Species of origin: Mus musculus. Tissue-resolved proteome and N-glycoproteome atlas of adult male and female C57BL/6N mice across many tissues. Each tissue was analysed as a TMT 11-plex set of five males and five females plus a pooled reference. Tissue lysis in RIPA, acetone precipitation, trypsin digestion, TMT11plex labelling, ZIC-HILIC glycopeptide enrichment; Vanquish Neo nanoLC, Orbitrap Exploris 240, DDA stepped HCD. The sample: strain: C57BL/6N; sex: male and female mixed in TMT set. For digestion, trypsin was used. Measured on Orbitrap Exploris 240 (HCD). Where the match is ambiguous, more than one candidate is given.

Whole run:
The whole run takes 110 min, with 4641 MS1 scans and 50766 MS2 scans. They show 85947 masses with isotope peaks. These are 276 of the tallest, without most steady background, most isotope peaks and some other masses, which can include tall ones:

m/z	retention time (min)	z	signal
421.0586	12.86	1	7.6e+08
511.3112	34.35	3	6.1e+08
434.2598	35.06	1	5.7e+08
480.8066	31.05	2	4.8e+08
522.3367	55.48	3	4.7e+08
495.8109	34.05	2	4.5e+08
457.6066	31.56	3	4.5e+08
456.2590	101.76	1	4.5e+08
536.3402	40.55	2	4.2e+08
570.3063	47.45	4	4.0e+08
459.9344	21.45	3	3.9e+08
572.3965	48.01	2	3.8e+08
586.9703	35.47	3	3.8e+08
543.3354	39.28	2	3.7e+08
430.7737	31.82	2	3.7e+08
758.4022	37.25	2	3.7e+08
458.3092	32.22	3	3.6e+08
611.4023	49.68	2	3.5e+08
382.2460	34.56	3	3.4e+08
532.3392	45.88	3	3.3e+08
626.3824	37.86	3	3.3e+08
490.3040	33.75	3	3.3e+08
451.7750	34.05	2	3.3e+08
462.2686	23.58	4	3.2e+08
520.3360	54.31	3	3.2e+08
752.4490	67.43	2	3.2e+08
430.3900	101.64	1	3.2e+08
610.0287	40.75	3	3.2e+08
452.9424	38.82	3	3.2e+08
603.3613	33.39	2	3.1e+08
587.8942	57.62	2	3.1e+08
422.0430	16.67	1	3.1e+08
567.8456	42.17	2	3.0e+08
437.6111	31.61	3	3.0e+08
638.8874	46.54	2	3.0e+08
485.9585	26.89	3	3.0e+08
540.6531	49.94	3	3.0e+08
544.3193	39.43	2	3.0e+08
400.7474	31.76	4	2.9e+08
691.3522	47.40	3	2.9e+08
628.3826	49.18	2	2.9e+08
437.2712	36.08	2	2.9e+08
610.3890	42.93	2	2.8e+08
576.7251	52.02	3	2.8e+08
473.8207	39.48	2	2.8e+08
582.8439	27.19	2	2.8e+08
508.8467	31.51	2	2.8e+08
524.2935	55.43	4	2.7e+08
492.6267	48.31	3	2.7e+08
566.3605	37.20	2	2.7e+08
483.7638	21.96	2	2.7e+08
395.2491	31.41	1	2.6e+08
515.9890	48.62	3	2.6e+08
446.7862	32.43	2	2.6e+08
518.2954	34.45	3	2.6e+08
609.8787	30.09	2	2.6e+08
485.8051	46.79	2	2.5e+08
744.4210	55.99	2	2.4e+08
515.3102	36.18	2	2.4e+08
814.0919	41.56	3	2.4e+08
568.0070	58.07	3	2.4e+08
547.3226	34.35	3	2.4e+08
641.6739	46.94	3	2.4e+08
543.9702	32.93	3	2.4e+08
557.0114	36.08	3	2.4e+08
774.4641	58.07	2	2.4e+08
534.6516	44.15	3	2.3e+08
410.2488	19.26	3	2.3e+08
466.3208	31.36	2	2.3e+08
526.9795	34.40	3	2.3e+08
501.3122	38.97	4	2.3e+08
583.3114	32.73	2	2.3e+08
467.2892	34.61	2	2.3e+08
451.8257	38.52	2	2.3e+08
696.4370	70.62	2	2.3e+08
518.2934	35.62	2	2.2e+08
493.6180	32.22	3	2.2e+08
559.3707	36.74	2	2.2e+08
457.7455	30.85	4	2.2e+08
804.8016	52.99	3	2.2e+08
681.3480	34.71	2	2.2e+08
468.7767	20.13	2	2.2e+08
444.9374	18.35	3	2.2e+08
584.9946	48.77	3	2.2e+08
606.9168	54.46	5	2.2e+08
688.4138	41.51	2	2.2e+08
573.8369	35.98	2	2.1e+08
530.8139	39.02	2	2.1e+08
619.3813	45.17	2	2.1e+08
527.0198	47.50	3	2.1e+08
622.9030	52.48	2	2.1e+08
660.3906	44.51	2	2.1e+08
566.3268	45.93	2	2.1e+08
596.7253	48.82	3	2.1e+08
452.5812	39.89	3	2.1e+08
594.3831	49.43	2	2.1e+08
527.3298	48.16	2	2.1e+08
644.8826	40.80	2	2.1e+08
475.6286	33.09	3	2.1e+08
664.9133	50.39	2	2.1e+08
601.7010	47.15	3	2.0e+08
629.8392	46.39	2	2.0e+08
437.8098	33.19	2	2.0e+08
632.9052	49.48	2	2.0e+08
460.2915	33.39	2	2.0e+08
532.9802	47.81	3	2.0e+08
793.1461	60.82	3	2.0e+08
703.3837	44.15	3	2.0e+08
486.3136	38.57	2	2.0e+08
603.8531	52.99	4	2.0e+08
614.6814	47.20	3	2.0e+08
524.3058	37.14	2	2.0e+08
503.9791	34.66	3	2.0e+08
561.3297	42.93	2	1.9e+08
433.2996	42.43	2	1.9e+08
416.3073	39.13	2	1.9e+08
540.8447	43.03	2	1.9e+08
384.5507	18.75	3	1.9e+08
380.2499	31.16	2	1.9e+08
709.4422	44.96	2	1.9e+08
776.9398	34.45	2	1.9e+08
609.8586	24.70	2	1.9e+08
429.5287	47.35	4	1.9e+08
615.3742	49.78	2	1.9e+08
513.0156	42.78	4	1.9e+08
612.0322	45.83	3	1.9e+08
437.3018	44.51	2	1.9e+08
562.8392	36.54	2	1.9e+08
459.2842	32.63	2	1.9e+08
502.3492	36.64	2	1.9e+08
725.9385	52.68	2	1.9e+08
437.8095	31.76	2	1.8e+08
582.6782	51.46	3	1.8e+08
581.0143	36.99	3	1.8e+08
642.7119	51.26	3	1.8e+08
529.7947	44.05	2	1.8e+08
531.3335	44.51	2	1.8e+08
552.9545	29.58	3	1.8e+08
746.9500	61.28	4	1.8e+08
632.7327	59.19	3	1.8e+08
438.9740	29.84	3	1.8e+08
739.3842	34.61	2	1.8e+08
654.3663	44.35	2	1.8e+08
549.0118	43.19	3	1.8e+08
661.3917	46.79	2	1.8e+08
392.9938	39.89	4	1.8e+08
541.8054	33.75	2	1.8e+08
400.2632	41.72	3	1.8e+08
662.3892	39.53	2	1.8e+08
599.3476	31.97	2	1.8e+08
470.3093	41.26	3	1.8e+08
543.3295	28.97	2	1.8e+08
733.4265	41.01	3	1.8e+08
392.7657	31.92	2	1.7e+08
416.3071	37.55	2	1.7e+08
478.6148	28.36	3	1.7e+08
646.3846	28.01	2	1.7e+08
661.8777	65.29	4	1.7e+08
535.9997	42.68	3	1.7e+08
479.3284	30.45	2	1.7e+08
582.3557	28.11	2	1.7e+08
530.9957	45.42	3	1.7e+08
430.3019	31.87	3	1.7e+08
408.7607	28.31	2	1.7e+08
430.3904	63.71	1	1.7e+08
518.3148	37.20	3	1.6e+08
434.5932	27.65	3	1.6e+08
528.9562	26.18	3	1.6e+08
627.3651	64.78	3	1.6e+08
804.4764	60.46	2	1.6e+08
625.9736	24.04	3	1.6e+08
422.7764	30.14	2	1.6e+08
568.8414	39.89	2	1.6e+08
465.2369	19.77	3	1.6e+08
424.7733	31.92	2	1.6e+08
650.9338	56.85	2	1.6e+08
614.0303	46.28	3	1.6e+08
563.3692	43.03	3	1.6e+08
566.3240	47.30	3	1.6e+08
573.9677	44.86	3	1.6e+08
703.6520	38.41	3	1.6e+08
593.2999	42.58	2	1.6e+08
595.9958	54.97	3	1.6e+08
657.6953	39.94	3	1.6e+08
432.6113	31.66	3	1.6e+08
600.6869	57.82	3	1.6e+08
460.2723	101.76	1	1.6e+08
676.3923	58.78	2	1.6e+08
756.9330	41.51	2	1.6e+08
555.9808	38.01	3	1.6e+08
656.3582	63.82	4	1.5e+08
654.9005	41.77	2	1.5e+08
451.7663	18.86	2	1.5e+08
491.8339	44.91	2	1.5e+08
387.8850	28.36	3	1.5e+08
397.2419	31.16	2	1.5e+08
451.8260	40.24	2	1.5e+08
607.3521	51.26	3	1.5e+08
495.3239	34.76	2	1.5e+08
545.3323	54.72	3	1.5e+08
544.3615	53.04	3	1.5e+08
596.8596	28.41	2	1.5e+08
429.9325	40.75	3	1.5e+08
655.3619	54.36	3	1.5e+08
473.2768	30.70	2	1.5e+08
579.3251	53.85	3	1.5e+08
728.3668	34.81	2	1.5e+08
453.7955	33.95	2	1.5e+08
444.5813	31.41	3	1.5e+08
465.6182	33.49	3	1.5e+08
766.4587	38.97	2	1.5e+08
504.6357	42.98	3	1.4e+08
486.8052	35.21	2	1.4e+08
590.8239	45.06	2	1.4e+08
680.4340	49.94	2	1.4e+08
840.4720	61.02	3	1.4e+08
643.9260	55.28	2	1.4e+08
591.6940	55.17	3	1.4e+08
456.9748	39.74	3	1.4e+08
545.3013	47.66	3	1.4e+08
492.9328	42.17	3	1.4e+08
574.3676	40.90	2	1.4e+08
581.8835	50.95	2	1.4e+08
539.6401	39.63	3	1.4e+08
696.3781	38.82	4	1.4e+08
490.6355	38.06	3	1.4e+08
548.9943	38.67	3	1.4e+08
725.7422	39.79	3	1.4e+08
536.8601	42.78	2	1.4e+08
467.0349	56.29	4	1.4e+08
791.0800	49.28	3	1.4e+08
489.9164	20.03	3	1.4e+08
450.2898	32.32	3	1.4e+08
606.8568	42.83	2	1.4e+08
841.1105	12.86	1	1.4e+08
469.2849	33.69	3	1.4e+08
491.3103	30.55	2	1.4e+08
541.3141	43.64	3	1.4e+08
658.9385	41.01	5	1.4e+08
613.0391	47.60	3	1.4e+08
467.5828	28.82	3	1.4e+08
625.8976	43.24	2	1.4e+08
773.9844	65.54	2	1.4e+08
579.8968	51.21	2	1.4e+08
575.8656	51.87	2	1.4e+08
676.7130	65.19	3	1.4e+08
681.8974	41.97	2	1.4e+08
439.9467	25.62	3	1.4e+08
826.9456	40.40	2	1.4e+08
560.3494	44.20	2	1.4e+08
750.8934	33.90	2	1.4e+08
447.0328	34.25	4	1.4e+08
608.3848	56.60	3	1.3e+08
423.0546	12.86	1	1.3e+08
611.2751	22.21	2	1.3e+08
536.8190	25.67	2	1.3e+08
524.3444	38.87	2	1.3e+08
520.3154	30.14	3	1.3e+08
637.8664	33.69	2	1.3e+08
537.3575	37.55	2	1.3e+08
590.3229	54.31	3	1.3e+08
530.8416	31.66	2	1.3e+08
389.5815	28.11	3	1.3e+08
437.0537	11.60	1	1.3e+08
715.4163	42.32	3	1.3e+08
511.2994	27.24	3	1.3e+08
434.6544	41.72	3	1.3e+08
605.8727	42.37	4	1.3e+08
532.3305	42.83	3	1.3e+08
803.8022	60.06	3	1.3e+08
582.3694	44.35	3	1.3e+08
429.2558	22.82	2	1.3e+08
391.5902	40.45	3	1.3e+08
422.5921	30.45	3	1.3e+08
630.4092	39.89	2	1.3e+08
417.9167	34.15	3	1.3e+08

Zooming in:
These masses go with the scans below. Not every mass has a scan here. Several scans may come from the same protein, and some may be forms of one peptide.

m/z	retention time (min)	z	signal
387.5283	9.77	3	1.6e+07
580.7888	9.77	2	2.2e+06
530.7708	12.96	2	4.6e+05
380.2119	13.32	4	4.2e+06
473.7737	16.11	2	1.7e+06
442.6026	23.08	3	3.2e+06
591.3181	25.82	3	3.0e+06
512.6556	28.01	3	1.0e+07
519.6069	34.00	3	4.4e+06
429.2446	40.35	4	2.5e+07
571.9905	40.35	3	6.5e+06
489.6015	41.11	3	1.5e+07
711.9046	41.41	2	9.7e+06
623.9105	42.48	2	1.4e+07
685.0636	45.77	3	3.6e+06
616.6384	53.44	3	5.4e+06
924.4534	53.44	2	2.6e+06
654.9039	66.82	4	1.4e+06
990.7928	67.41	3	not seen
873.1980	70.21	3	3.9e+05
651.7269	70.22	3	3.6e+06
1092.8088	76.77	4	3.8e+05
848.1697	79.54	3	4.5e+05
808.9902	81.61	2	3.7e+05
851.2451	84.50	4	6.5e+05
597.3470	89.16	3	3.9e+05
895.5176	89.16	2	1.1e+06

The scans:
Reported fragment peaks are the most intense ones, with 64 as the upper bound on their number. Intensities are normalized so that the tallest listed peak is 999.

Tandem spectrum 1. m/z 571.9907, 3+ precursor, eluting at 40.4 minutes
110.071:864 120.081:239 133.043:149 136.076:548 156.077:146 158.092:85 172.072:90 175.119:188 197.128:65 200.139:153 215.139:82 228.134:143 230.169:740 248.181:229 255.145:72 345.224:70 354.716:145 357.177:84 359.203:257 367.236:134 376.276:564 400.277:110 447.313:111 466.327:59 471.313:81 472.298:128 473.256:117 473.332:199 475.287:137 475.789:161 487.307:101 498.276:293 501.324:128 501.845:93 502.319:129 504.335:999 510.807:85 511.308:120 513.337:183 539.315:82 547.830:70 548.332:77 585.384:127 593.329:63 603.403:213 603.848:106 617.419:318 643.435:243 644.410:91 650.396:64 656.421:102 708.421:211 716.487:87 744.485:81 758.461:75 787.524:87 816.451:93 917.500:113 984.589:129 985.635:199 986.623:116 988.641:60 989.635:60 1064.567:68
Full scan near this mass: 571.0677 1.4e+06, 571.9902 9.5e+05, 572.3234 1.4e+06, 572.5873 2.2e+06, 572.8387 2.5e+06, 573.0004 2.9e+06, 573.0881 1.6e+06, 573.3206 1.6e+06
Leading candidate: [TMT6plex]-LLEAC[Carbamidomethyl]TFHK[TMT6plex]H
Chance of being right: 0.98
Protein: Serotransferrin (Tf, Q921I1)
Identified fragments:
110.071: Imm-H
120.081: Imm-F
133.043: Imm-C(cam)
156.077: y1
230.169: whole tag
513.337: y2
585.384: b3
650.396: y3
656.421: b4
816.451: b5
917.500: b6
1064.567: b7

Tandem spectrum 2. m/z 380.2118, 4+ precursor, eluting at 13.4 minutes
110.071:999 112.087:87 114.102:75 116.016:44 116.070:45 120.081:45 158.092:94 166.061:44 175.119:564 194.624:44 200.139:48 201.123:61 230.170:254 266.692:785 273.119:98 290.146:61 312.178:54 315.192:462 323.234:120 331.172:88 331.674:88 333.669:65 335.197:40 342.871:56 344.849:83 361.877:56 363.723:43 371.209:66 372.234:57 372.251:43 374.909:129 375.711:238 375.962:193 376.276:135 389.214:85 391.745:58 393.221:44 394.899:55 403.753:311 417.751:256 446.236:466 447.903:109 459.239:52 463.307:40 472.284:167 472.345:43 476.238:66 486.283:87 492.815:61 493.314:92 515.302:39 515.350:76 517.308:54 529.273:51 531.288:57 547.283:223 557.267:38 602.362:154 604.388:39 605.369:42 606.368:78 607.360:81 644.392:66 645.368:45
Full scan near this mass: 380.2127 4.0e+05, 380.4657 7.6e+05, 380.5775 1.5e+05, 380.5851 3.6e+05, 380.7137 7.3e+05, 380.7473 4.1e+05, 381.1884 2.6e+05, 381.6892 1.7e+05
Leading candidate: [TMT6plex]-K[TMT6plex]SC[Carbamidomethyl]HTGVDR
Chance of being right: 0.99
Protein: Serotransferrin (Tf, Q921I1)
Identified fragments:
110.071: Imm-H
112.087: Imm-R-NH3
158.092: y1-NH3
175.119: y1
230.170: whole tag
273.119: y2-NH3
290.146: y2
333.669: y6-H2O 2+
375.711: parent-H2O 4+
375.962: parent-H2O 4+ isotope
389.214: y3
417.751: b3 2+
446.236: y4
486.283: b4 2+
529.273: y5-H2O
547.283: y5

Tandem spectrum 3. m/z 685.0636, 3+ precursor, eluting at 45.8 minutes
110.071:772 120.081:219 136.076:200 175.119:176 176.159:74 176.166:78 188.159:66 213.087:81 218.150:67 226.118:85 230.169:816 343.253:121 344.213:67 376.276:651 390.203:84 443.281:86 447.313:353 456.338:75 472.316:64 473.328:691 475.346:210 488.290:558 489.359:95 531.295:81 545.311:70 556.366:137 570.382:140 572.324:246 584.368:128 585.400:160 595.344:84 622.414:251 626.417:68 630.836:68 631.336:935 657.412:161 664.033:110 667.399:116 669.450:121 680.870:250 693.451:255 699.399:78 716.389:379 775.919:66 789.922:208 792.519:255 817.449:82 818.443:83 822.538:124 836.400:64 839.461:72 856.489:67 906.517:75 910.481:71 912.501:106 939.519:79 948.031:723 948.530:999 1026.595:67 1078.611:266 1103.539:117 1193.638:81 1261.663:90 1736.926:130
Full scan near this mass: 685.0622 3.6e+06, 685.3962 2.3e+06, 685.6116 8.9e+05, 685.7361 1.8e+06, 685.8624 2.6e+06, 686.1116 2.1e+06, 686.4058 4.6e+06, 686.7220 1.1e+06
Leading candidate: [TMT6plex]-C[Carbamidomethyl]LK[TMT6plex]DGGGDVAFVK[TMT6plex]
Chance of being right: 0.99
Protein: Serotransferrin (Tf, Q921I1)
Identified fragments:
120.081: Imm-F
230.169: whole tag
376.276: y1
390.203: b1
475.346: y2
488.290: b4 2+
531.295: y9-NH3 2+
545.311: b6 2+
622.414: y3
631.336: b8 2+
680.870: b9 2+
693.451: y4
716.389: b10 2+
789.922: b11 2+
792.519: y5
839.461: b12 2+
1078.611: y9
1193.638: y10
1261.663: b8

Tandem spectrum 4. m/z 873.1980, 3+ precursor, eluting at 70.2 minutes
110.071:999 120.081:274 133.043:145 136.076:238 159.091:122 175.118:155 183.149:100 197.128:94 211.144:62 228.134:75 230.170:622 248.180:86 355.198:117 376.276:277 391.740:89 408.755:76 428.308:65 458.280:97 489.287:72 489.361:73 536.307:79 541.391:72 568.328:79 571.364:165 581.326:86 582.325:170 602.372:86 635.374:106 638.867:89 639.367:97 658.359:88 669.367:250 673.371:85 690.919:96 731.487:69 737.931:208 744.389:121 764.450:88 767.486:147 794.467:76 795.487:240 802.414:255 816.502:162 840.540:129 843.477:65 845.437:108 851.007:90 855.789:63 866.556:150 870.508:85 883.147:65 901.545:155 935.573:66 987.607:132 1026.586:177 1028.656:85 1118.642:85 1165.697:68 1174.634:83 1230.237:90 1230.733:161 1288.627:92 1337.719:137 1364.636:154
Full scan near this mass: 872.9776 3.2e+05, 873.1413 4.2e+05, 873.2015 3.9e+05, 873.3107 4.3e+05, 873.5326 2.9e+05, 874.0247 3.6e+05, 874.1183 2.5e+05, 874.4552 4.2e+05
Leading candidate: [TMT6plex]-K[TMT6plex]NN[Deamidated]GK[TMT6plex]EDLIWEILK[TMT6plex]
Chance of being right: 0.60
Runners-up: none of these 0.40
Protein: Serotransferrin (Tf, Q921I1), if the peptide is right
Identified fragments:
159.091: Imm-W
230.170: whole tag
376.276: y1
408.755: b3 2+
489.361: y2
731.487: y4
737.931: b7 2+
794.467: b8 2+
816.502: b3
851.007: b9 2+
901.545: y11 2+

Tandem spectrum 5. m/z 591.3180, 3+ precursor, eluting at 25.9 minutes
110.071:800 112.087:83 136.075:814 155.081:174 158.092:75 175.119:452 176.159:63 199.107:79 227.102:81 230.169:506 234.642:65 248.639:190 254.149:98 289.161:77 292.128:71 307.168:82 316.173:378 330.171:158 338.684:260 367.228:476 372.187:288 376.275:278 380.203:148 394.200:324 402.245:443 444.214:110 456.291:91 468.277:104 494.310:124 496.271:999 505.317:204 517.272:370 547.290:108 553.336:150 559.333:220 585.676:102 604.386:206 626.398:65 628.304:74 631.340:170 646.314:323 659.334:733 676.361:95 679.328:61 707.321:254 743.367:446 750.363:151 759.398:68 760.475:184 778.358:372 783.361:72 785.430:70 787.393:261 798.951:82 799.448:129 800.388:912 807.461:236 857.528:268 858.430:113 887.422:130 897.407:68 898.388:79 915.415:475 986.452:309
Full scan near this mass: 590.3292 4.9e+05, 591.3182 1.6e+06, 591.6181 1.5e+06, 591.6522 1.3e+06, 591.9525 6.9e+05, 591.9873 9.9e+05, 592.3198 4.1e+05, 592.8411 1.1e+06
Leading candidate: [TMT6plex]-STEC[Carbamidomethyl]AHPGVVEK[TMT6plex]
Chance of being right: 0.99
Protein: Sodium- and chloride-dependent transporter XTRP3B (Slc6a20b, O88575)
Identified fragments:
110.071: Imm-H
230.169: whole tag
254.149: PGV internal
376.275: y1
505.317: y2
547.290: b3
604.386: y3
679.328: a4
707.321: b4
750.363: a5
760.475: y5
778.358: b5
857.528: y6
887.422: a6
897.407: b6-H2O
915.415: b6

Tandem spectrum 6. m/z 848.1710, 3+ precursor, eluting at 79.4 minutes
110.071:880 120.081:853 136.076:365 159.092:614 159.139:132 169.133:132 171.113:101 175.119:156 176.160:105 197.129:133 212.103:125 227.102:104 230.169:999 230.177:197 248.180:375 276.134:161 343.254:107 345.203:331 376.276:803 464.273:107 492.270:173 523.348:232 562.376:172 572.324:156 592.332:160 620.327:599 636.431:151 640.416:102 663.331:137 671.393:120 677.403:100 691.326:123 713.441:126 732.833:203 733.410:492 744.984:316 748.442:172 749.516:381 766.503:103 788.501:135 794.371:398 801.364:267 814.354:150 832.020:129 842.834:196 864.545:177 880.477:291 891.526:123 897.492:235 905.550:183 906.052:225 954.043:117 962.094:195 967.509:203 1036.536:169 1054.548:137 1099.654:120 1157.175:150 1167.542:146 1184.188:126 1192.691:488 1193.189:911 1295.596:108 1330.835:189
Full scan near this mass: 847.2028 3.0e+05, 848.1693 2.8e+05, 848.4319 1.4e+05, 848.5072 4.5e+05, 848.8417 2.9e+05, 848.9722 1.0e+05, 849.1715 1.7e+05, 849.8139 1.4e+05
Leading candidate: [TMT6plex]-DFQLFSSPLGK[TMT6plex]DLLFK[TMT6plex]
Chance of being right: 0.99
Protein: Serotransferrin (Tf, Q921I1)
Identified fragments:
120.081: Imm-F
171.113: LG internal
276.134: FQ internal
345.203: b1
376.276: y1
464.273: a2
492.270: b2
523.348: y2
592.332: a3
620.327: b3
636.431: y3
733.410: b4
744.984: y9 2+
749.516: y4
788.501: y10 2+
832.020: y11 2+
864.545: y5
880.477: b5
897.492: b12 2+
905.550: y12 2+
906.052: y12 2+ isotope
954.043: b13 2+
962.094: y13 2+
967.509: b6
1036.536: b7-H2O
1054.548: b7
1099.654: y15 2+
Looks chimeric with: [TMT6plex]-SQMSMPFEQWEALADSVK[TMT6plex], charge 3, m/z 848.10; its peaks: y3 562.376, y4 677.403, y5 748.442, b8 1167.542, b9 1295.596

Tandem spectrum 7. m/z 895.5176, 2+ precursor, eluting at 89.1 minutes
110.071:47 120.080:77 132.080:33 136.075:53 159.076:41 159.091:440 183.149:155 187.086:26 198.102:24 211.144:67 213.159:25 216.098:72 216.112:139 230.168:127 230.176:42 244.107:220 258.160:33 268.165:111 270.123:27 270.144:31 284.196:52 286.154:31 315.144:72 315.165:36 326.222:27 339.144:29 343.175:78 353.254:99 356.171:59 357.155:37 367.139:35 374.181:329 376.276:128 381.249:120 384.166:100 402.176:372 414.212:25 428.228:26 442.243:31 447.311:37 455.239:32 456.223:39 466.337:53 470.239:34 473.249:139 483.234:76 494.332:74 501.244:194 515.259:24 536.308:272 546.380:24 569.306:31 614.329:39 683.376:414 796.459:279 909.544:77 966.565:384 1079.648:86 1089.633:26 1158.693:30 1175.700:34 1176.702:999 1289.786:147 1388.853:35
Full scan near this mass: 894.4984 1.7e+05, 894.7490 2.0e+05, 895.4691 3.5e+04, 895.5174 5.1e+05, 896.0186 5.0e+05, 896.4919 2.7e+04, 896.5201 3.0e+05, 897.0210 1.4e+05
Leading candidate: SAGWVIPIGLLFC[Carbamidomethyl]K[TMT6plex]
Chance of being right: 0.99
Protein: Serotransferrin (Tf, Q921I1)
Identified fragments:
120.080: Imm-F
159.076: b2
159.091: Imm-W
183.149: IP-CO internal
211.144: IP internal
213.159: VI internal
216.098: b3
216.112: GW-CO internal
230.168: whole tag
244.107: GW internal
258.160: WV-CO internal
268.165: PIG internal
284.196: IGL internal
286.154: WV internal
315.144: AGW internal
343.175: GWV internal
374.181: a4
376.276: y1
381.249: IPIG internal
384.166: b4-H2O
402.176: b4
414.212: AGWV internal
473.249: a5
483.234: b5-H2O
494.332: PIGLL internal
501.244: b5
536.308: y2
614.329: b6
683.376: y3
796.459: y4
909.544: y5
966.565: y6
1079.648: y7
1176.702: y8
1289.786: y9
1388.853: y10

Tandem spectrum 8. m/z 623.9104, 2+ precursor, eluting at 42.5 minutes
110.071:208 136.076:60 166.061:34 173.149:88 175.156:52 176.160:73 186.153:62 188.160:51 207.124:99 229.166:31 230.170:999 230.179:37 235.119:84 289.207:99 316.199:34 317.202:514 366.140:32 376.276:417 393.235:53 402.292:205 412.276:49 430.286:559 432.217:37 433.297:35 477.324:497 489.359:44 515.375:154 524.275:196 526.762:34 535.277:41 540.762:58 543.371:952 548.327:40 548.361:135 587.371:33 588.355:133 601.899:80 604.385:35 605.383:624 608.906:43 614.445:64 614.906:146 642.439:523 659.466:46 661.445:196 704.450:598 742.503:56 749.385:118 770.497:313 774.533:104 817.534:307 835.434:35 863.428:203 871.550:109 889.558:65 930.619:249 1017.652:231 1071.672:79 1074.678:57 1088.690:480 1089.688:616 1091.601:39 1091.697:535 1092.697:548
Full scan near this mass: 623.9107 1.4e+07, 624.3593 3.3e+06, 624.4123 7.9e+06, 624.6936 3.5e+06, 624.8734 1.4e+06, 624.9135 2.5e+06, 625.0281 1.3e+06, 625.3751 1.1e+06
Leading candidate: [TMT6plex]-SLLVQTK[TMT6plex]
Chance of being right: 0.99
Protein: Large ribosomal subunit protein uL3 (Rpl3, P27659)
Identified fragments:
230.170: whole tag
289.207: a1
317.202: b1
376.276: y1
402.292: a2
412.276: b2-H2O
430.286: b2
477.324: y2
515.375: a3
543.371: b3
587.371: y3-H2O
588.355: y3-NH3
605.383: y3
614.445: a4
614.906: parent-H2O 2+
642.439: b4
704.450: y4
742.503: a5
770.497: b5
817.534: y5
871.550: b6
930.619: y6

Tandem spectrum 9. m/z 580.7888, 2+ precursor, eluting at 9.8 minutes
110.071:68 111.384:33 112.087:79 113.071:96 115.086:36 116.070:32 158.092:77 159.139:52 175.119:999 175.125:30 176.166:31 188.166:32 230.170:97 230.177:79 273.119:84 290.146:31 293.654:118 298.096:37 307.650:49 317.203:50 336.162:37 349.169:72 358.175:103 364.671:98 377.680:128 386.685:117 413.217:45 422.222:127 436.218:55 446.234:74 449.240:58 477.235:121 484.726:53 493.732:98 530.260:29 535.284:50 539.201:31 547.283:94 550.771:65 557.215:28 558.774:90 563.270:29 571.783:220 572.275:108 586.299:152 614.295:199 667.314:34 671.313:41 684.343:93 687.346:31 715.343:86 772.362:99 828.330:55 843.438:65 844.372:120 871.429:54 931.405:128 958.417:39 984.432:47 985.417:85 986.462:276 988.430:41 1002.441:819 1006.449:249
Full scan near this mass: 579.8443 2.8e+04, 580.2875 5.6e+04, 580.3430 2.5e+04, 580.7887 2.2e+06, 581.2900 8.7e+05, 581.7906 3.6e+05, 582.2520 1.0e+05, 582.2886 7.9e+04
Against scan 2, the neutral mass is about 357.26 Da lighter. Shared peaks include that scan's y1, y2, y4 and y5.
Leading candidate: [TMT6plex]-SC[Carbamidomethyl]HTGVDR
Chance of being right: 0.99
Protein: Serotransferrin (Tf, Q921I1)
Identified fragments:
110.071: Imm-H
112.087: Imm-R-NH3
158.092: y1-NH3
175.119: y1
230.170: whole tag
273.119: y2-NH3
290.146: y2
298.096: C[Carbamidomethyl]H internal
317.203: b1
349.169: b4-H2O 2+
358.175: b4 2+
377.680: b5-H2O 2+
386.685: b5 2+
436.218: b6 2+
446.234: y4
449.240: a2
477.235: b2
484.726: b7-H2O 2+
493.732: b7 2+
530.260: y5-NH3
547.283: y5
571.783: parent-H2O 2+
572.275: parent-NH3 2+
586.299: a3
614.295: b3
667.314: y6-NH3
684.343: y6
687.346: a4
715.343: b4
772.362: b5
843.438: a6
844.372: y7
871.429: b6
986.462: b7

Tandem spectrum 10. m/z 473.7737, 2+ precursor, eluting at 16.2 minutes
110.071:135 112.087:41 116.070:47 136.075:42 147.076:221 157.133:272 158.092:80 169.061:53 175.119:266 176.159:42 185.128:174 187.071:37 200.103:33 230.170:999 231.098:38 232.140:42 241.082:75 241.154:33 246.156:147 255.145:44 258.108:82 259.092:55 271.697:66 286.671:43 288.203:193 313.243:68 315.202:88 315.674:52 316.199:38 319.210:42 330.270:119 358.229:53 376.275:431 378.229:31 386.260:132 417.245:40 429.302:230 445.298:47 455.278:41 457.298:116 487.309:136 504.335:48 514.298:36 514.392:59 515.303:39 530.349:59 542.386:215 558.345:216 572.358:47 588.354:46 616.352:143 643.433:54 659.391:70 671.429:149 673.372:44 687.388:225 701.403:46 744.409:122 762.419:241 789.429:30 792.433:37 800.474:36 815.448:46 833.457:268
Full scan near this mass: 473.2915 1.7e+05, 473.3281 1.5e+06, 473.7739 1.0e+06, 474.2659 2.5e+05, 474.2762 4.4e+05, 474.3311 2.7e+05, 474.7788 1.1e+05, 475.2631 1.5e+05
Leading candidate: IAK[TMT6plex]EEGA
Chance of being right: 0.95
Protein: Large ribosomal subunit protein uL3 (Rpl3, P27659)
Identified fragments:
147.076: y2
157.133: a2
185.128: b2
230.170: whole tag
258.108: y3-H2O
514.392: a3
542.386: b3
558.345: AK[TMT6plex]E internal
616.352: K[TMT6plex]EE internal
643.433: a4
671.429: b4
673.372: K[TMT6plex]EEG internal
687.388: AK[TMT6plex]EE internal
744.409: y5-H2O
762.419: y5
800.474: b5
815.448: y6-H2O
833.457: y6

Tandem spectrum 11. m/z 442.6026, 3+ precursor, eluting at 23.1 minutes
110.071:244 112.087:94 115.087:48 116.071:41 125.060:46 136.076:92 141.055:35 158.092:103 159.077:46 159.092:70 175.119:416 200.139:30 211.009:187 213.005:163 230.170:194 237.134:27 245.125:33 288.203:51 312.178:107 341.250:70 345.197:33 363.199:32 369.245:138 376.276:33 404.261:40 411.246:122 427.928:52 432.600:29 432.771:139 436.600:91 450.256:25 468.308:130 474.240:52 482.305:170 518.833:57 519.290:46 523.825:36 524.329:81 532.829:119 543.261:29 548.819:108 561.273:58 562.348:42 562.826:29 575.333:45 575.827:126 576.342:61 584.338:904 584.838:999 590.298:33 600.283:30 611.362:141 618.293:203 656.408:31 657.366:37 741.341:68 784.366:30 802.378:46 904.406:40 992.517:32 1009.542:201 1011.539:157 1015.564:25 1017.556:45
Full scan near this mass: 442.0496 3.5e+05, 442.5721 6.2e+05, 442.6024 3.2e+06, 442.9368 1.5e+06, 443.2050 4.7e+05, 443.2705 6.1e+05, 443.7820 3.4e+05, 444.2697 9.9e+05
Leading candidate: [TMT6plex]-GYK[TMT6plex]GVTSR
Chance of being right: 0.99
Protein: Large ribosomal subunit protein uL3 (Rpl3, P27659)
Identified fragments:
112.087: Imm-R-NH3
136.076: Imm-Y
158.092: y1-NH3
175.119: y1
230.170: whole tag
245.125: y2-NH3
363.199: y3
404.261: b3 2+
432.771: b4 2+
436.600: parent-H2O 3+
450.256: b2
482.305: b5 2+
519.290: y5
523.825: b6-H2O 2+
532.829: b6 2+
576.342: b7 2+

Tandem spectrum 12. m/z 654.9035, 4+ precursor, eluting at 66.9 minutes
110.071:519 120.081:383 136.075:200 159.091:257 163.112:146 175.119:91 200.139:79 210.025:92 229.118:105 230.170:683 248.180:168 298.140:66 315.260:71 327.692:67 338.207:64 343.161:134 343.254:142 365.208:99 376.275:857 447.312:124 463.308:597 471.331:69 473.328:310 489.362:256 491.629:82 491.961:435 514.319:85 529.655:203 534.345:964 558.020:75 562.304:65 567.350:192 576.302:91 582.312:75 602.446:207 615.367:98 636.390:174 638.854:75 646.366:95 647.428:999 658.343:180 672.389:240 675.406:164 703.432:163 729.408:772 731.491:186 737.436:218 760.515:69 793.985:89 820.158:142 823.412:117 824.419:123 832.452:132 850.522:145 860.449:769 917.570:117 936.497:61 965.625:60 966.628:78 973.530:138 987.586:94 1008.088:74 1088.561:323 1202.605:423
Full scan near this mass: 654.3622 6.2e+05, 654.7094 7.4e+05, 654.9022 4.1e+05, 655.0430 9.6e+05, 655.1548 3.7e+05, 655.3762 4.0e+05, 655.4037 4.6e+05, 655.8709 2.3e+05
Leading candidate: [TMT6plex]-K[TMT6plex]NNGK[TMT6plex]EDLIWEILK[TMT6plex]
Chance of being right: 0.99
Protein: Serotransferrin (Tf, Q921I1)
Identified fragments:
159.091: Imm-W
230.170: whole tag
376.275: y1
489.362: y2
491.961: b7 3+
529.655: b8 3+
567.350: b9 3+
602.446: y3
672.389: b11 3+
731.491: y4
737.436: b7 2+
793.985: b8 2+
850.522: b9 2+
917.570: y5
1008.088: b11 2+
Looks chimeric with: [TMT6plex]-IGNTGGMLDNILASK[TMT6plex], charge 3, m/z 654.71; its peaks: y2 463.308, b3 514.319, y3 534.345, b4 615.367, y4 647.428, b6 729.408, y5 760.515, b7 860.449, b9 1088.561, b10 1202.605

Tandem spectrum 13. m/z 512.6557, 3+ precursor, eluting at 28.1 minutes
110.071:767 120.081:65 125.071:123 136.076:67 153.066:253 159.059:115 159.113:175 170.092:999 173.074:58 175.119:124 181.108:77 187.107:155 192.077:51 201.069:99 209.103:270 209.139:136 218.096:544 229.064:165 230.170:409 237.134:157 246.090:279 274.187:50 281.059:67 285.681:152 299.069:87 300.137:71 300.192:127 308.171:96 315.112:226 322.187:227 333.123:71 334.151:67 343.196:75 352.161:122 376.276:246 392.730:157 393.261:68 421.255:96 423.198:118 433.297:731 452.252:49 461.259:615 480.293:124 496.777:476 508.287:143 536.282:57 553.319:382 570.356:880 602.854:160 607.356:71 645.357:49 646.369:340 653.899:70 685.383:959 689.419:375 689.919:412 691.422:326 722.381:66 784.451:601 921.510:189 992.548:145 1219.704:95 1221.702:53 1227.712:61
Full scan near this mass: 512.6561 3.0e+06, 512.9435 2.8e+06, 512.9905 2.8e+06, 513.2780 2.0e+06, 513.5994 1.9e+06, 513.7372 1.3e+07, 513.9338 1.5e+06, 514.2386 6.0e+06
Leading candidate: [TMT6plex]-GC[Carbamidomethyl]VVGTK[TMT6plex]K[TMT6plex]
Chance of being right: 0.90
Protein: Large ribosomal subunit protein uL3 (Rpl3, P27659)
Identified fragments:
230.170: whole tag
376.276: y1
645.357: b4

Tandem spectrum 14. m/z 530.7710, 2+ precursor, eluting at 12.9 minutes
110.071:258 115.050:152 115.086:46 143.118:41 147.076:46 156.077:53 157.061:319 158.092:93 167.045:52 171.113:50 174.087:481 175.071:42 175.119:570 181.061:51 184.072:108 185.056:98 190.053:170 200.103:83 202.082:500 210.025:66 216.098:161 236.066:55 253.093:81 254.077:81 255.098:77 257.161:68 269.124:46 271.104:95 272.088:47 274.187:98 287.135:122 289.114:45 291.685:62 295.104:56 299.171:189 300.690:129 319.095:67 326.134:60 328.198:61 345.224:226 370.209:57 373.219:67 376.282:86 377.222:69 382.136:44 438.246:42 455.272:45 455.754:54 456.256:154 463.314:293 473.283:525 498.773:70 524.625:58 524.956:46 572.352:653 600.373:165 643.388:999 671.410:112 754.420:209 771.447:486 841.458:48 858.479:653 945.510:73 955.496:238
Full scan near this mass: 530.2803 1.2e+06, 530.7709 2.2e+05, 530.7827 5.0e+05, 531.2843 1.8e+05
Leading candidate: [Acetyl]-M[Oxidation]EAAHSK[TMT6plex]
Chance of being right: 0.90
Protein: Sarcoplasmic/endoplasmic reticulum calcium ATPase 1 (Atp2a1, Q8R429)
Identified fragments:
110.071: Imm-H
190.053: b1
255.098: b2-CH4SO
319.095: b2
376.282: y1
463.314: y2
498.773: parent-CH4SO 2+
600.373: y3
671.410: y4

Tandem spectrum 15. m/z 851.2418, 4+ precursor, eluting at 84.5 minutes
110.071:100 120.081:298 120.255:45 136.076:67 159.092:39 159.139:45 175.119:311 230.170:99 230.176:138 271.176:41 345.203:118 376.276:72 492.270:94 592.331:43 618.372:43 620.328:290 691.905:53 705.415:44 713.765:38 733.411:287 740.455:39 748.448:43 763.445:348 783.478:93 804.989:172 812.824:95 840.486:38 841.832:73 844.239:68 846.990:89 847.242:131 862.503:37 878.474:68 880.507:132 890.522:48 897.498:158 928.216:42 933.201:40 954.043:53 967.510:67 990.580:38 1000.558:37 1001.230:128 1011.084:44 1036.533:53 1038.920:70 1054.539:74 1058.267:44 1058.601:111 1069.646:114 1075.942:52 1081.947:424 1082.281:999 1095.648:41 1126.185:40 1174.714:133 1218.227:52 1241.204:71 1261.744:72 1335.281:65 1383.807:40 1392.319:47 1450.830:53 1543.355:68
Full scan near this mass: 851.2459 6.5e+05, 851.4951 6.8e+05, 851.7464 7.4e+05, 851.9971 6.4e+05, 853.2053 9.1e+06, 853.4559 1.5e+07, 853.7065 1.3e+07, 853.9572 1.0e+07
Against scan 6, this peptide measures about 859.45 Da heavier. The peaks in common include that scan's b2, b3, b4, b6, b7, b12 2+ and b13 2+. Shifted by that mass, divided by the ion's charge: that scan's y9 2+ to 1174.714 (y17 2+ here), y10 2+ to 1218.227 (y18 2+ here), y11 2+ to 1261.744 (y19 2+ here), y12 2+ to 1335.281 (y20 2+ here).
Leading candidate: [TMT6plex]-DFQLFSSPLGK[TMT6plex]DLLFK[TMT6plex]DSAFGLLR
Chance of being right: 0.99
Protein: Serotransferrin (Tf, Q921I1)
Identified fragments:
120.081: Imm-F
175.119: y1
230.170: whole tag
271.176: y2-NH3
492.270: b2
592.331: a3
618.372: y9 2+
620.328: b3
691.905: y10 2+
705.415: a4
733.411: b4
740.455: PLGK[TMT6plex]D internal
748.448: y11 2+
763.445: y7
783.478: y17 3+
804.989: y12 2+
846.990: parent-NH3 4+
847.242: parent-NH3 4+ isotope
862.503: y13 2+
878.474: y8
880.507: b17 3+
890.522: y20 3+
897.498: b12 2+
928.216: y21 3+
933.201: b19 3+
954.043: b13 2+
967.510: b6
1001.230: b21 3+
1036.533: b7-H2O
1038.920: b22 3+
1054.539: b7
1069.646: y15 2+
1126.185: y16 2+
1174.714: y17 2+
1218.227: y18 2+
1261.744: y19 2+
1335.281: y20 2+

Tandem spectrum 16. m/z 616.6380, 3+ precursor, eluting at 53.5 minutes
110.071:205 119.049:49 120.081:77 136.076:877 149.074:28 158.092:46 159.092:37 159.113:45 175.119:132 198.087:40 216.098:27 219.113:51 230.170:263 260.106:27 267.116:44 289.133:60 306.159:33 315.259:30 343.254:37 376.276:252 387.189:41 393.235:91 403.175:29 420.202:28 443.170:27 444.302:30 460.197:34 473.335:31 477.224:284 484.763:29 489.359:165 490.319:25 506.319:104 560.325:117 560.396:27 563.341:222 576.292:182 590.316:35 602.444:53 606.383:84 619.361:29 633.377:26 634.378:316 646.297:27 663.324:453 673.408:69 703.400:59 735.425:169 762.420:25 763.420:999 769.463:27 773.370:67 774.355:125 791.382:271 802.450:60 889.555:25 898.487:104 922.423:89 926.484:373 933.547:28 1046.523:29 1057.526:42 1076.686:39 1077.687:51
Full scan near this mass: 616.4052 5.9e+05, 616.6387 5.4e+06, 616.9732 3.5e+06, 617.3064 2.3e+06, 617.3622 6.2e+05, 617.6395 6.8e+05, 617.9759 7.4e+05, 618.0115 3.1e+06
Leading candidate: [TMT6plex]-YLGAEYMQSVGNMR
Chance of being right: 0.99
Protein: Serotransferrin (Tf, Q921I1)
Identified fragments:
136.076: Imm-Y
158.092: y1-NH3
175.119: y1
198.087: QS-H2O internal
216.098: QS internal
230.170: whole tag
260.106: MQ internal
289.133: y2-NH3
306.159: y2
387.189: y7-H2O 2+
393.235: b1
403.175: y3-NH3
420.202: y3
460.197: y4-NH3
477.224: y4
506.319: b2
563.341: b3
576.292: y5
606.383: a4
634.378: b4
646.297: y6-NH3
663.324: y6
735.425: a5
763.420: b5
773.370: y7-H2O
774.355: y7-NH3
791.382: y7
898.487: a6
922.423: y8
926.484: b6
1057.526: b7

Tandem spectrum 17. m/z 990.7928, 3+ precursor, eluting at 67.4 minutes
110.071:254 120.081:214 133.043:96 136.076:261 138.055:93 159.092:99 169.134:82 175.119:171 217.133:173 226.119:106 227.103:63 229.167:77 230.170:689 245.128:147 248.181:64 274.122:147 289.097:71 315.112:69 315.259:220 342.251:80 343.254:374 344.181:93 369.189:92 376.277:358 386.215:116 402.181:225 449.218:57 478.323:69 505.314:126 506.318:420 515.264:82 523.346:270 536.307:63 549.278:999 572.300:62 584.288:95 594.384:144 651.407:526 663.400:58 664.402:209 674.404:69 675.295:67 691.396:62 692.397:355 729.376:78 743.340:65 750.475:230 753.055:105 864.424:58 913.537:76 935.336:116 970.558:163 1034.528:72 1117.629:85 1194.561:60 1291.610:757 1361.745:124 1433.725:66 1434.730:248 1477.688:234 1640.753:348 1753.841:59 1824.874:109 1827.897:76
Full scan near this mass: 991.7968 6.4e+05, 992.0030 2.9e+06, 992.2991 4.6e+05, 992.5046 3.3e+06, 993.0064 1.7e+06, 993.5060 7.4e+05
Leading candidate: LC[Carbamidomethyl]QLC[Carbamidomethyl]PGC[Carbamidomethyl]GC[Carbamidomethyl]SSTQPFFGYVGAFK[TMT6plex]
Chance of being right: 0.99
Protein: Serotransferrin (Tf, Q921I1)
Identified fragments:
120.081: Imm-F
133.043: Imm-C(cam)
136.076: Imm-Y
230.170: whole tag
274.122: b2
315.112: C[Carbamidomethyl]PG internal
376.277: y1
402.181: b3
449.218: PFFG internal
506.318: y2-NH3
515.264: b4
523.346: y2
594.384: y3
651.407: y4
675.295: b5
750.475: y5
913.537: y6
970.558: y7
1117.629: y8
1361.745: y10

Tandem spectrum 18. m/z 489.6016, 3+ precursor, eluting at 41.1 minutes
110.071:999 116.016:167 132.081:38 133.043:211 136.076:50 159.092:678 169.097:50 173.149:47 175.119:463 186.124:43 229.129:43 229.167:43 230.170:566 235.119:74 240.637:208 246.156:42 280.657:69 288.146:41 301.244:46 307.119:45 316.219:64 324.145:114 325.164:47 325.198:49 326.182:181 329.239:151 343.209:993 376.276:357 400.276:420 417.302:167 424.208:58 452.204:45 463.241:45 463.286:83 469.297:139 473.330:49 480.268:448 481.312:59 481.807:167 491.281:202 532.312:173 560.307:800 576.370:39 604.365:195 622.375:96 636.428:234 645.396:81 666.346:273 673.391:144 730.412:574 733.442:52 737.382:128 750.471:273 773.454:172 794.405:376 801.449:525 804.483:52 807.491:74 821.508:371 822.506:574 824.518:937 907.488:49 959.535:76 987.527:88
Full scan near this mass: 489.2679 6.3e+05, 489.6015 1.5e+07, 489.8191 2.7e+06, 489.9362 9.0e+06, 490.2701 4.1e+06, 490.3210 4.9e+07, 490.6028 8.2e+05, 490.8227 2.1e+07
Leading candidate: [TMT6plex]-VAC[Carbamidomethyl]IGAWHPAR
Chance of being right: 0.99
Protein: Large ribosomal subunit protein uL3 (Rpl3, P27659) (or a close relative)
Identified fragments:
110.071: Imm-H
133.043: Imm-C(cam)
159.092: Imm-W
169.097: PA internal
175.119: y1
229.129: y2-NH3
230.170: whole tag
235.119: HP internal
240.637: y4 2+
246.156: y2
301.244: a1
324.145: WH internal
325.164: y5-NH3 2+
325.198: y3-H2O
326.182: y3-NH3
329.239: b1
343.209: y3
400.276: b2
452.204: GAWH internal
463.241: y4-NH3
480.268: y4
532.312: a3
560.307: b3
645.396: a4
666.346: y5
673.391: b4
730.412: b5
737.382: y6
773.454: a6
794.405: y7
801.449: b6
907.488: y8
959.535: a7
987.527: b7

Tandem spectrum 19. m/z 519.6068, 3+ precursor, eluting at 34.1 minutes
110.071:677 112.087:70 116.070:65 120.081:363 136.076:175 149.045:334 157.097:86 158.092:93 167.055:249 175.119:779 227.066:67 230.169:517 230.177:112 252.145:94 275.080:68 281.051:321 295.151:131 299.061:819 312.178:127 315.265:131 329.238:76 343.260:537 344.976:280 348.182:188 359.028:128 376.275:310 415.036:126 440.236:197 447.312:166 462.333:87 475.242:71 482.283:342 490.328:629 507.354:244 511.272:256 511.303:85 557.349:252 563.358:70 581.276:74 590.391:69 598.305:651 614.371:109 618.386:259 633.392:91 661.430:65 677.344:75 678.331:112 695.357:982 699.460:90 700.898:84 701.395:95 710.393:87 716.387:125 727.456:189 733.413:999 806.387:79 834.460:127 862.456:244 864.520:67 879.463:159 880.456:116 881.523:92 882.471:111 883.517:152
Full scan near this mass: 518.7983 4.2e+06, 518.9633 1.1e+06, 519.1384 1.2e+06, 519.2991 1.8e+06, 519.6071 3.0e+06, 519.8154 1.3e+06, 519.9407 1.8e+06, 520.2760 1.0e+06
Leading candidate: [TMT6plex]-LFQDEPSAQHR
Chance of being right: 0.99
Protein: Kallikrein 1-related peptidase b22 (Klk1b22, P15948)
Identified fragments:
110.071: Imm-H
112.087: Imm-R-NH3
120.081: Imm-F
158.092: y1-NH3
175.119: y1
230.169: whole tag
295.151: y2-NH3
312.178: y2
348.182: y6 2+
440.236: y3
462.333: a2
490.328: b2
511.272: y4
581.276: y5-NH3
590.391: a3
598.305: y5
618.386: b3
677.344: y6-H2O
678.331: y6-NH3
695.357: y6
716.387: b4-NH3
733.413: b4
806.387: y7-H2O
834.460: a5
862.456: b5

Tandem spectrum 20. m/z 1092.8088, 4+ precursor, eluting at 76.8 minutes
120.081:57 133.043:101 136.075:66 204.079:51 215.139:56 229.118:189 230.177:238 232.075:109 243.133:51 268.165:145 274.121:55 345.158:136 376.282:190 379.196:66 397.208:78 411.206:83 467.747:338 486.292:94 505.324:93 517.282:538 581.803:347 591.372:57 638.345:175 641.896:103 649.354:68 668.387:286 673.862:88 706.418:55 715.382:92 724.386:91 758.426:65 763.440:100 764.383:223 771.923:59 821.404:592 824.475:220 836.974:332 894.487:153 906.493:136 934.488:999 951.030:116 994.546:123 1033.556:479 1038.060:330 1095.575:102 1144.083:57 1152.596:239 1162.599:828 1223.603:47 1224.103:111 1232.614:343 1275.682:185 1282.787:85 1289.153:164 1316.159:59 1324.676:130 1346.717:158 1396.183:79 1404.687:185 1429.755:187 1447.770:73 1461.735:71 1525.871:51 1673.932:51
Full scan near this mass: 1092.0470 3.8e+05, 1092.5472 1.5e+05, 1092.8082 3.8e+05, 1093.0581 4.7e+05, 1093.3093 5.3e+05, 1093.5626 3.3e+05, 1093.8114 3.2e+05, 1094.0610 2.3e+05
Leading candidate: [TMT6plex]-AGQYDGLVELATIC[Carbamidomethyl]ALC[Carbamidomethyl]NDSSLDFNETK[TMT6plex]GVYEK[TMT6plex]
Chance of being right: 0.99
Protein: Sarcoplasmic/endoplasmic reticulum calcium ATPase 1 (Atp2a1, Q8R429)
Identified fragments:
120.081: Imm-F
133.043: Imm-C(cam)
136.075: Imm-Y
204.079: C[Carbamidomethyl]A-CO internal
215.139: TI internal
229.118: VE internal
232.075: C[Carbamidomethyl]A internal
243.133: EL internal
345.158: IC[Carbamidomethyl]A internal
376.282: y1
486.292: b3
505.324: y2
591.372: y6 2+
641.896: y7 2+
649.354: b4
668.387: y3
706.418: y8 2+
763.440: y9 2+
764.383: b5
821.404: b6
824.475: y5
836.974: y10 2+
894.487: y11 2+
906.493: a7
934.488: b7
951.030: y12 2+
994.546: y13 2+
1033.556: b8
1038.060: y14 2+
1095.575: y15 2+
1144.083: y16-NH3 2+
1152.596: y16 2+
1162.599: b9
1223.603: y17-H2O 2+
1224.103: y17-NH3 2+
1232.614: y17 2+
1275.682: b10
1282.787: y7
1289.153: y18 2+
1316.159: y19-NH3 2+
1324.676: y19 2+
1346.717: b11
1396.183: y20-NH3 2+
1404.687: y20 2+
1429.755: b12-H2O
1447.770: b12
1525.871: y9

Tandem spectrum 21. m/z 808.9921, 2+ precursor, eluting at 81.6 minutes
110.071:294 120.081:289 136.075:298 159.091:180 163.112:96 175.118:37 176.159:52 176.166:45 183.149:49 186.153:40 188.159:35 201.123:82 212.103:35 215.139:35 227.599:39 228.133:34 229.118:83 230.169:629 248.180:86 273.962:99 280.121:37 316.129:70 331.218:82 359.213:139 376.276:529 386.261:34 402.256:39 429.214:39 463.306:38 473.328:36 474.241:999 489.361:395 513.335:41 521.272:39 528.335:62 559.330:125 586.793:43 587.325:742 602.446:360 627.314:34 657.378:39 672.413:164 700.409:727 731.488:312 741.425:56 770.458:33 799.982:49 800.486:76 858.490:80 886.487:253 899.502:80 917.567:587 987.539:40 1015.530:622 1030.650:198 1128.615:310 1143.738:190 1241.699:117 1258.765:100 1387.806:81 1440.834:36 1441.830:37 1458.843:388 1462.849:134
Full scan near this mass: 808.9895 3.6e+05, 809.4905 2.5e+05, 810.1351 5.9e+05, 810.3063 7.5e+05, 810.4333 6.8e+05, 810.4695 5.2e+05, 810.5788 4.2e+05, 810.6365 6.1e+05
Against scan 12, this peptide measures about 999.62 Da lighter. The peaks in common include scan 12's y1, y2, y3, y4 and y5.
Leading candidate: [TMT6plex]-EDLIWEILK[TMT6plex]
Chance of being right: 0.90
Protein: Serotransferrin (Tf, Q921I1)
Identified fragments:
159.091: Imm-W
201.123: DL-CO internal
229.118: DL internal
230.169: whole tag
316.129: WE internal
331.218: a1
359.213: b1
376.276: y1
429.214: IWE internal
474.241: b2
489.361: y2
559.330: a3
587.325: b3
602.446: y3
672.413: a4
700.409: b4
731.488: y4
799.982: parent-H2O 2+
800.486: parent-H2O 2+ isotope
858.490: a5
886.487: b5
917.567: y5
987.539: a6
1015.530: b6
1030.650: y6
1128.615: b7
1143.738: y7
1241.699: b8
1258.765: y8

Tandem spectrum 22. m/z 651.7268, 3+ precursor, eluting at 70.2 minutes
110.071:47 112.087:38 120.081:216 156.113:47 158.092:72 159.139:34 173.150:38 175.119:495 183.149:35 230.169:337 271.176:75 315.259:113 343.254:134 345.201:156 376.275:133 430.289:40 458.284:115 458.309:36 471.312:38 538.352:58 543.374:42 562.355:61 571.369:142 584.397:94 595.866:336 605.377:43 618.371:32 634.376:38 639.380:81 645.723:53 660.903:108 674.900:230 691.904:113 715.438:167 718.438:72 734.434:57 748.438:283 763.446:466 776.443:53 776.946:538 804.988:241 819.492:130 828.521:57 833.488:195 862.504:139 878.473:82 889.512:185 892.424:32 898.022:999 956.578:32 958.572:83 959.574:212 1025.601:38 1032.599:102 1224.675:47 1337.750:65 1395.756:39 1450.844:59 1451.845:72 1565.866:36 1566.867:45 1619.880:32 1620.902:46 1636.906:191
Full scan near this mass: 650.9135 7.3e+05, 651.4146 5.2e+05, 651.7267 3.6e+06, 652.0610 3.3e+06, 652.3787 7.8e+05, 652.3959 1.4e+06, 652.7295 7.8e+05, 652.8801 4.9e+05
Relative to scan 15, the neutral mass is about 1448.78 Da lighter. Shared peaks include scan 15's y1, y7, y8, y9 2+, y10 2+ and y12 2+.
Leading candidate: [TMT6plex]-DLLFK[TMT6plex]DSAFGLLR
Chance of being right: 0.99
Protein: Serotransferrin (Tf, Q921I1)
Identified fragments:
112.087: Imm-R-NH3
120.081: Imm-F
158.092: y1-NH3
175.119: y1
230.169: whole tag
271.176: y2-NH3
345.201: b1
430.289: a2
458.284: b2
458.309: y4
538.352: b5 2+
543.374: a3
571.369: b3
595.866: b6 2+
605.377: y5
618.371: y9 2+
639.380: b7 2+
645.723: parent-H2O 3+
674.900: b8 2+
691.904: y10 2+
718.438: b4
748.438: b9 2+
763.446: y7
776.946: b10 2+
804.988: y12 2+
833.488: b11 2+
878.473: y8
Looks chimeric with: [TMT6plex]-QLLMLQSLE, charge 2, m/z 652.38; its peaks: b2 471.312, b3 584.397, b4 715.438, b5 828.521, b6 956.578

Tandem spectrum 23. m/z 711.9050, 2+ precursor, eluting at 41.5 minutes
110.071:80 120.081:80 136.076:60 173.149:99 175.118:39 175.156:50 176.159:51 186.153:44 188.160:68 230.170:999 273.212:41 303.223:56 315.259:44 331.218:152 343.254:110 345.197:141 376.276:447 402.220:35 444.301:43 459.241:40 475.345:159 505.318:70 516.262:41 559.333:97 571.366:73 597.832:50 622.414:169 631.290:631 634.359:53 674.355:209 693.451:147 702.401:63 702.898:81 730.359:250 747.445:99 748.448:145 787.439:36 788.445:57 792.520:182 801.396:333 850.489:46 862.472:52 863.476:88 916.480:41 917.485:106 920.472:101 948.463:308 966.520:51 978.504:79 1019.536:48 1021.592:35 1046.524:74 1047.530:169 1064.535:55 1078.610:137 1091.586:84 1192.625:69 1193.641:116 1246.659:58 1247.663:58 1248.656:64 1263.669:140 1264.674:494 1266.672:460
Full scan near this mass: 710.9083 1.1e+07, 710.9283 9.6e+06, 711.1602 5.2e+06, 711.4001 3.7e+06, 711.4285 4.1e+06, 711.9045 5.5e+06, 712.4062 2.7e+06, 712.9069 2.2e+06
Compared with scan 3, the neutral mass is about 630.37 Da lighter. The peaks in common include that scan's y1, y2, y3, y4, y5 and y9. Moved by the same mass: that scan's b8 to 631.290 (b5 here).
Leading candidate: [TMT6plex]-DGGGDVAFVK[TMT6plex]
Chance of being right: 0.99
Protein: Serotransferrin (Tf, Q921I1)
Identified fragments:
120.081: Imm-F
230.170: whole tag
345.197: b1
376.276: y1
402.220: b2
459.241: b3
475.345: y2
516.262: b4
622.414: y3
631.290: b5
693.451: y4
702.898: parent-H2O 2+
730.359: b6
792.520: y5
801.396: b7
920.472: a8
948.463: b8
1019.536: a9
1021.592: y8
1047.530: b9
1078.610: y9

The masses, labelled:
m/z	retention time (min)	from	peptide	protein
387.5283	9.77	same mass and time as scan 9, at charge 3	[TMT6plex]-SC[Carbamidomethyl]HTGVDR	Tf
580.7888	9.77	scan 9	[TMT6plex]-SC[Carbamidomethyl]HTGVDR	Tf
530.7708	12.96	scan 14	[Acetyl]-M[Oxidation]EAAHSK[TMT6plex]	Atp2a1
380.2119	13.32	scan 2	[TMT6plex]-K[TMT6plex]SC[Carbamidomethyl]HTGVDR	Tf
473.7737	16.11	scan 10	IAK[TMT6plex]EEGA	Rpl3
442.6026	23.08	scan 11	[TMT6plex]-GYK[TMT6plex]GVTSR	Rpl3
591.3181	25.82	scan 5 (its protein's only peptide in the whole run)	[TMT6plex]-STEC[Carbamidomethyl]AHPGVVEK[TMT6plex]	Slc6a20b (rests on one peptide)
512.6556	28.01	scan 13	[TMT6plex]-GC[Carbamidomethyl]VVGTK[TMT6plex]K[TMT6plex]	Rpl3
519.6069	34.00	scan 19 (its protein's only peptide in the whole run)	[TMT6plex]-LFQDEPSAQHR	Klk1b22 (rests on one peptide)
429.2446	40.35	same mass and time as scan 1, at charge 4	[TMT6plex]-LLEAC[Carbamidomethyl]TFHK[TMT6plex]H	Tf
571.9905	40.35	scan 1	[TMT6plex]-LLEAC[Carbamidomethyl]TFHK[TMT6plex]H	Tf
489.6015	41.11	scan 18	[TMT6plex]-VAC[Carbamidomethyl]IGAWHPAR	Rpl3 (or a close relative)
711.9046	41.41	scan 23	[TMT6plex]-DGGGDVAFVK[TMT6plex]	Tf
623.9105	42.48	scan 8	[TMT6plex]-SLLVQTK[TMT6plex]	Rpl3
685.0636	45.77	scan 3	[TMT6plex]-C[Carbamidomethyl]LK[TMT6plex]DGGGDVAFVK[TMT6plex]	Tf
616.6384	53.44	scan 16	[TMT6plex]-YLGAEYMQSVGNMR	Tf
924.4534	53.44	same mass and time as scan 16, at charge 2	[TMT6plex]-YLGAEYMQSVGNMR	Tf
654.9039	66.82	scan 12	[TMT6plex]-K[TMT6plex]NNGK[TMT6plex]EDLIWEILK[TMT6plex]	Tf
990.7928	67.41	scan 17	LC[Carbamidomethyl]QLC[Carbamidomethyl]PGC[Carbamidomethyl]GC[Carbamidomethyl]SSTQPFFGYVGAFK[TMT6plex]	Tf
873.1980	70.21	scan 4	[TMT6plex]-K[TMT6plex]NN[Deamidated]GK[TMT6plex]EDLIWEILK[TMT6plex] (uncertain)	Tf, if the peptide is right
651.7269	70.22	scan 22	[TMT6plex]-DLLFK[TMT6plex]DSAFGLLR	Tf
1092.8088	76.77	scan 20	[TMT6plex]-AGQYDGLVELATIC[Carbamidomethyl]ALC[Carbamidomethyl]NDSSLDFNETK[TMT6plex]GVYEK[TMT6plex]	Atp2a1
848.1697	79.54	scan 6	[TMT6plex]-DFQLFSSPLGK[TMT6plex]DLLFK[TMT6plex]	Tf
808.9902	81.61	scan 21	[TMT6plex]-EDLIWEILK[TMT6plex]	Tf
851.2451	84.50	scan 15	[TMT6plex]-DFQLFSSPLGK[TMT6plex]DLLFK[TMT6plex]DSAFGLLR	Tf
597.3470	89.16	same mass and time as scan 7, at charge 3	SAGWVIPIGLLFC[Carbamidomethyl]K[TMT6plex]	Tf
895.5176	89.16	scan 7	SAGWVIPIGLLFC[Carbamidomethyl]K[TMT6plex]	Tf

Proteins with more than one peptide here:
- Scans 1, 2, 3, 6, 7, 9, 12, 15, 16, 17, 21, 22 and 23: 13 peptides of Serotransferrin (Tf, Q921I1). These scans cover residues 144-157, 189-225, 274-287, 300-323, 470-478, 668-681 and 688-697 of its 697 residues. Scan 4 may belong here too.
- Scans 8, 10, 11, 13 and 18: 5 peptides of Large ribosomal subunit protein uL3 (Rpl3, P27659). These scans cover residues 227-234, 251-261, 335-342, 350-356 and 397-403 of its 403 residues. 1 of the peptides could also come from a close relative.
- Scans 14 and 20: 2 peptides of Sarcoplasmic/endoplasmic reticulum calcium ATPase 1 (Atp2a1, Q8R429). These scans cover residues 1-7 and 404-436 of its 994 residues.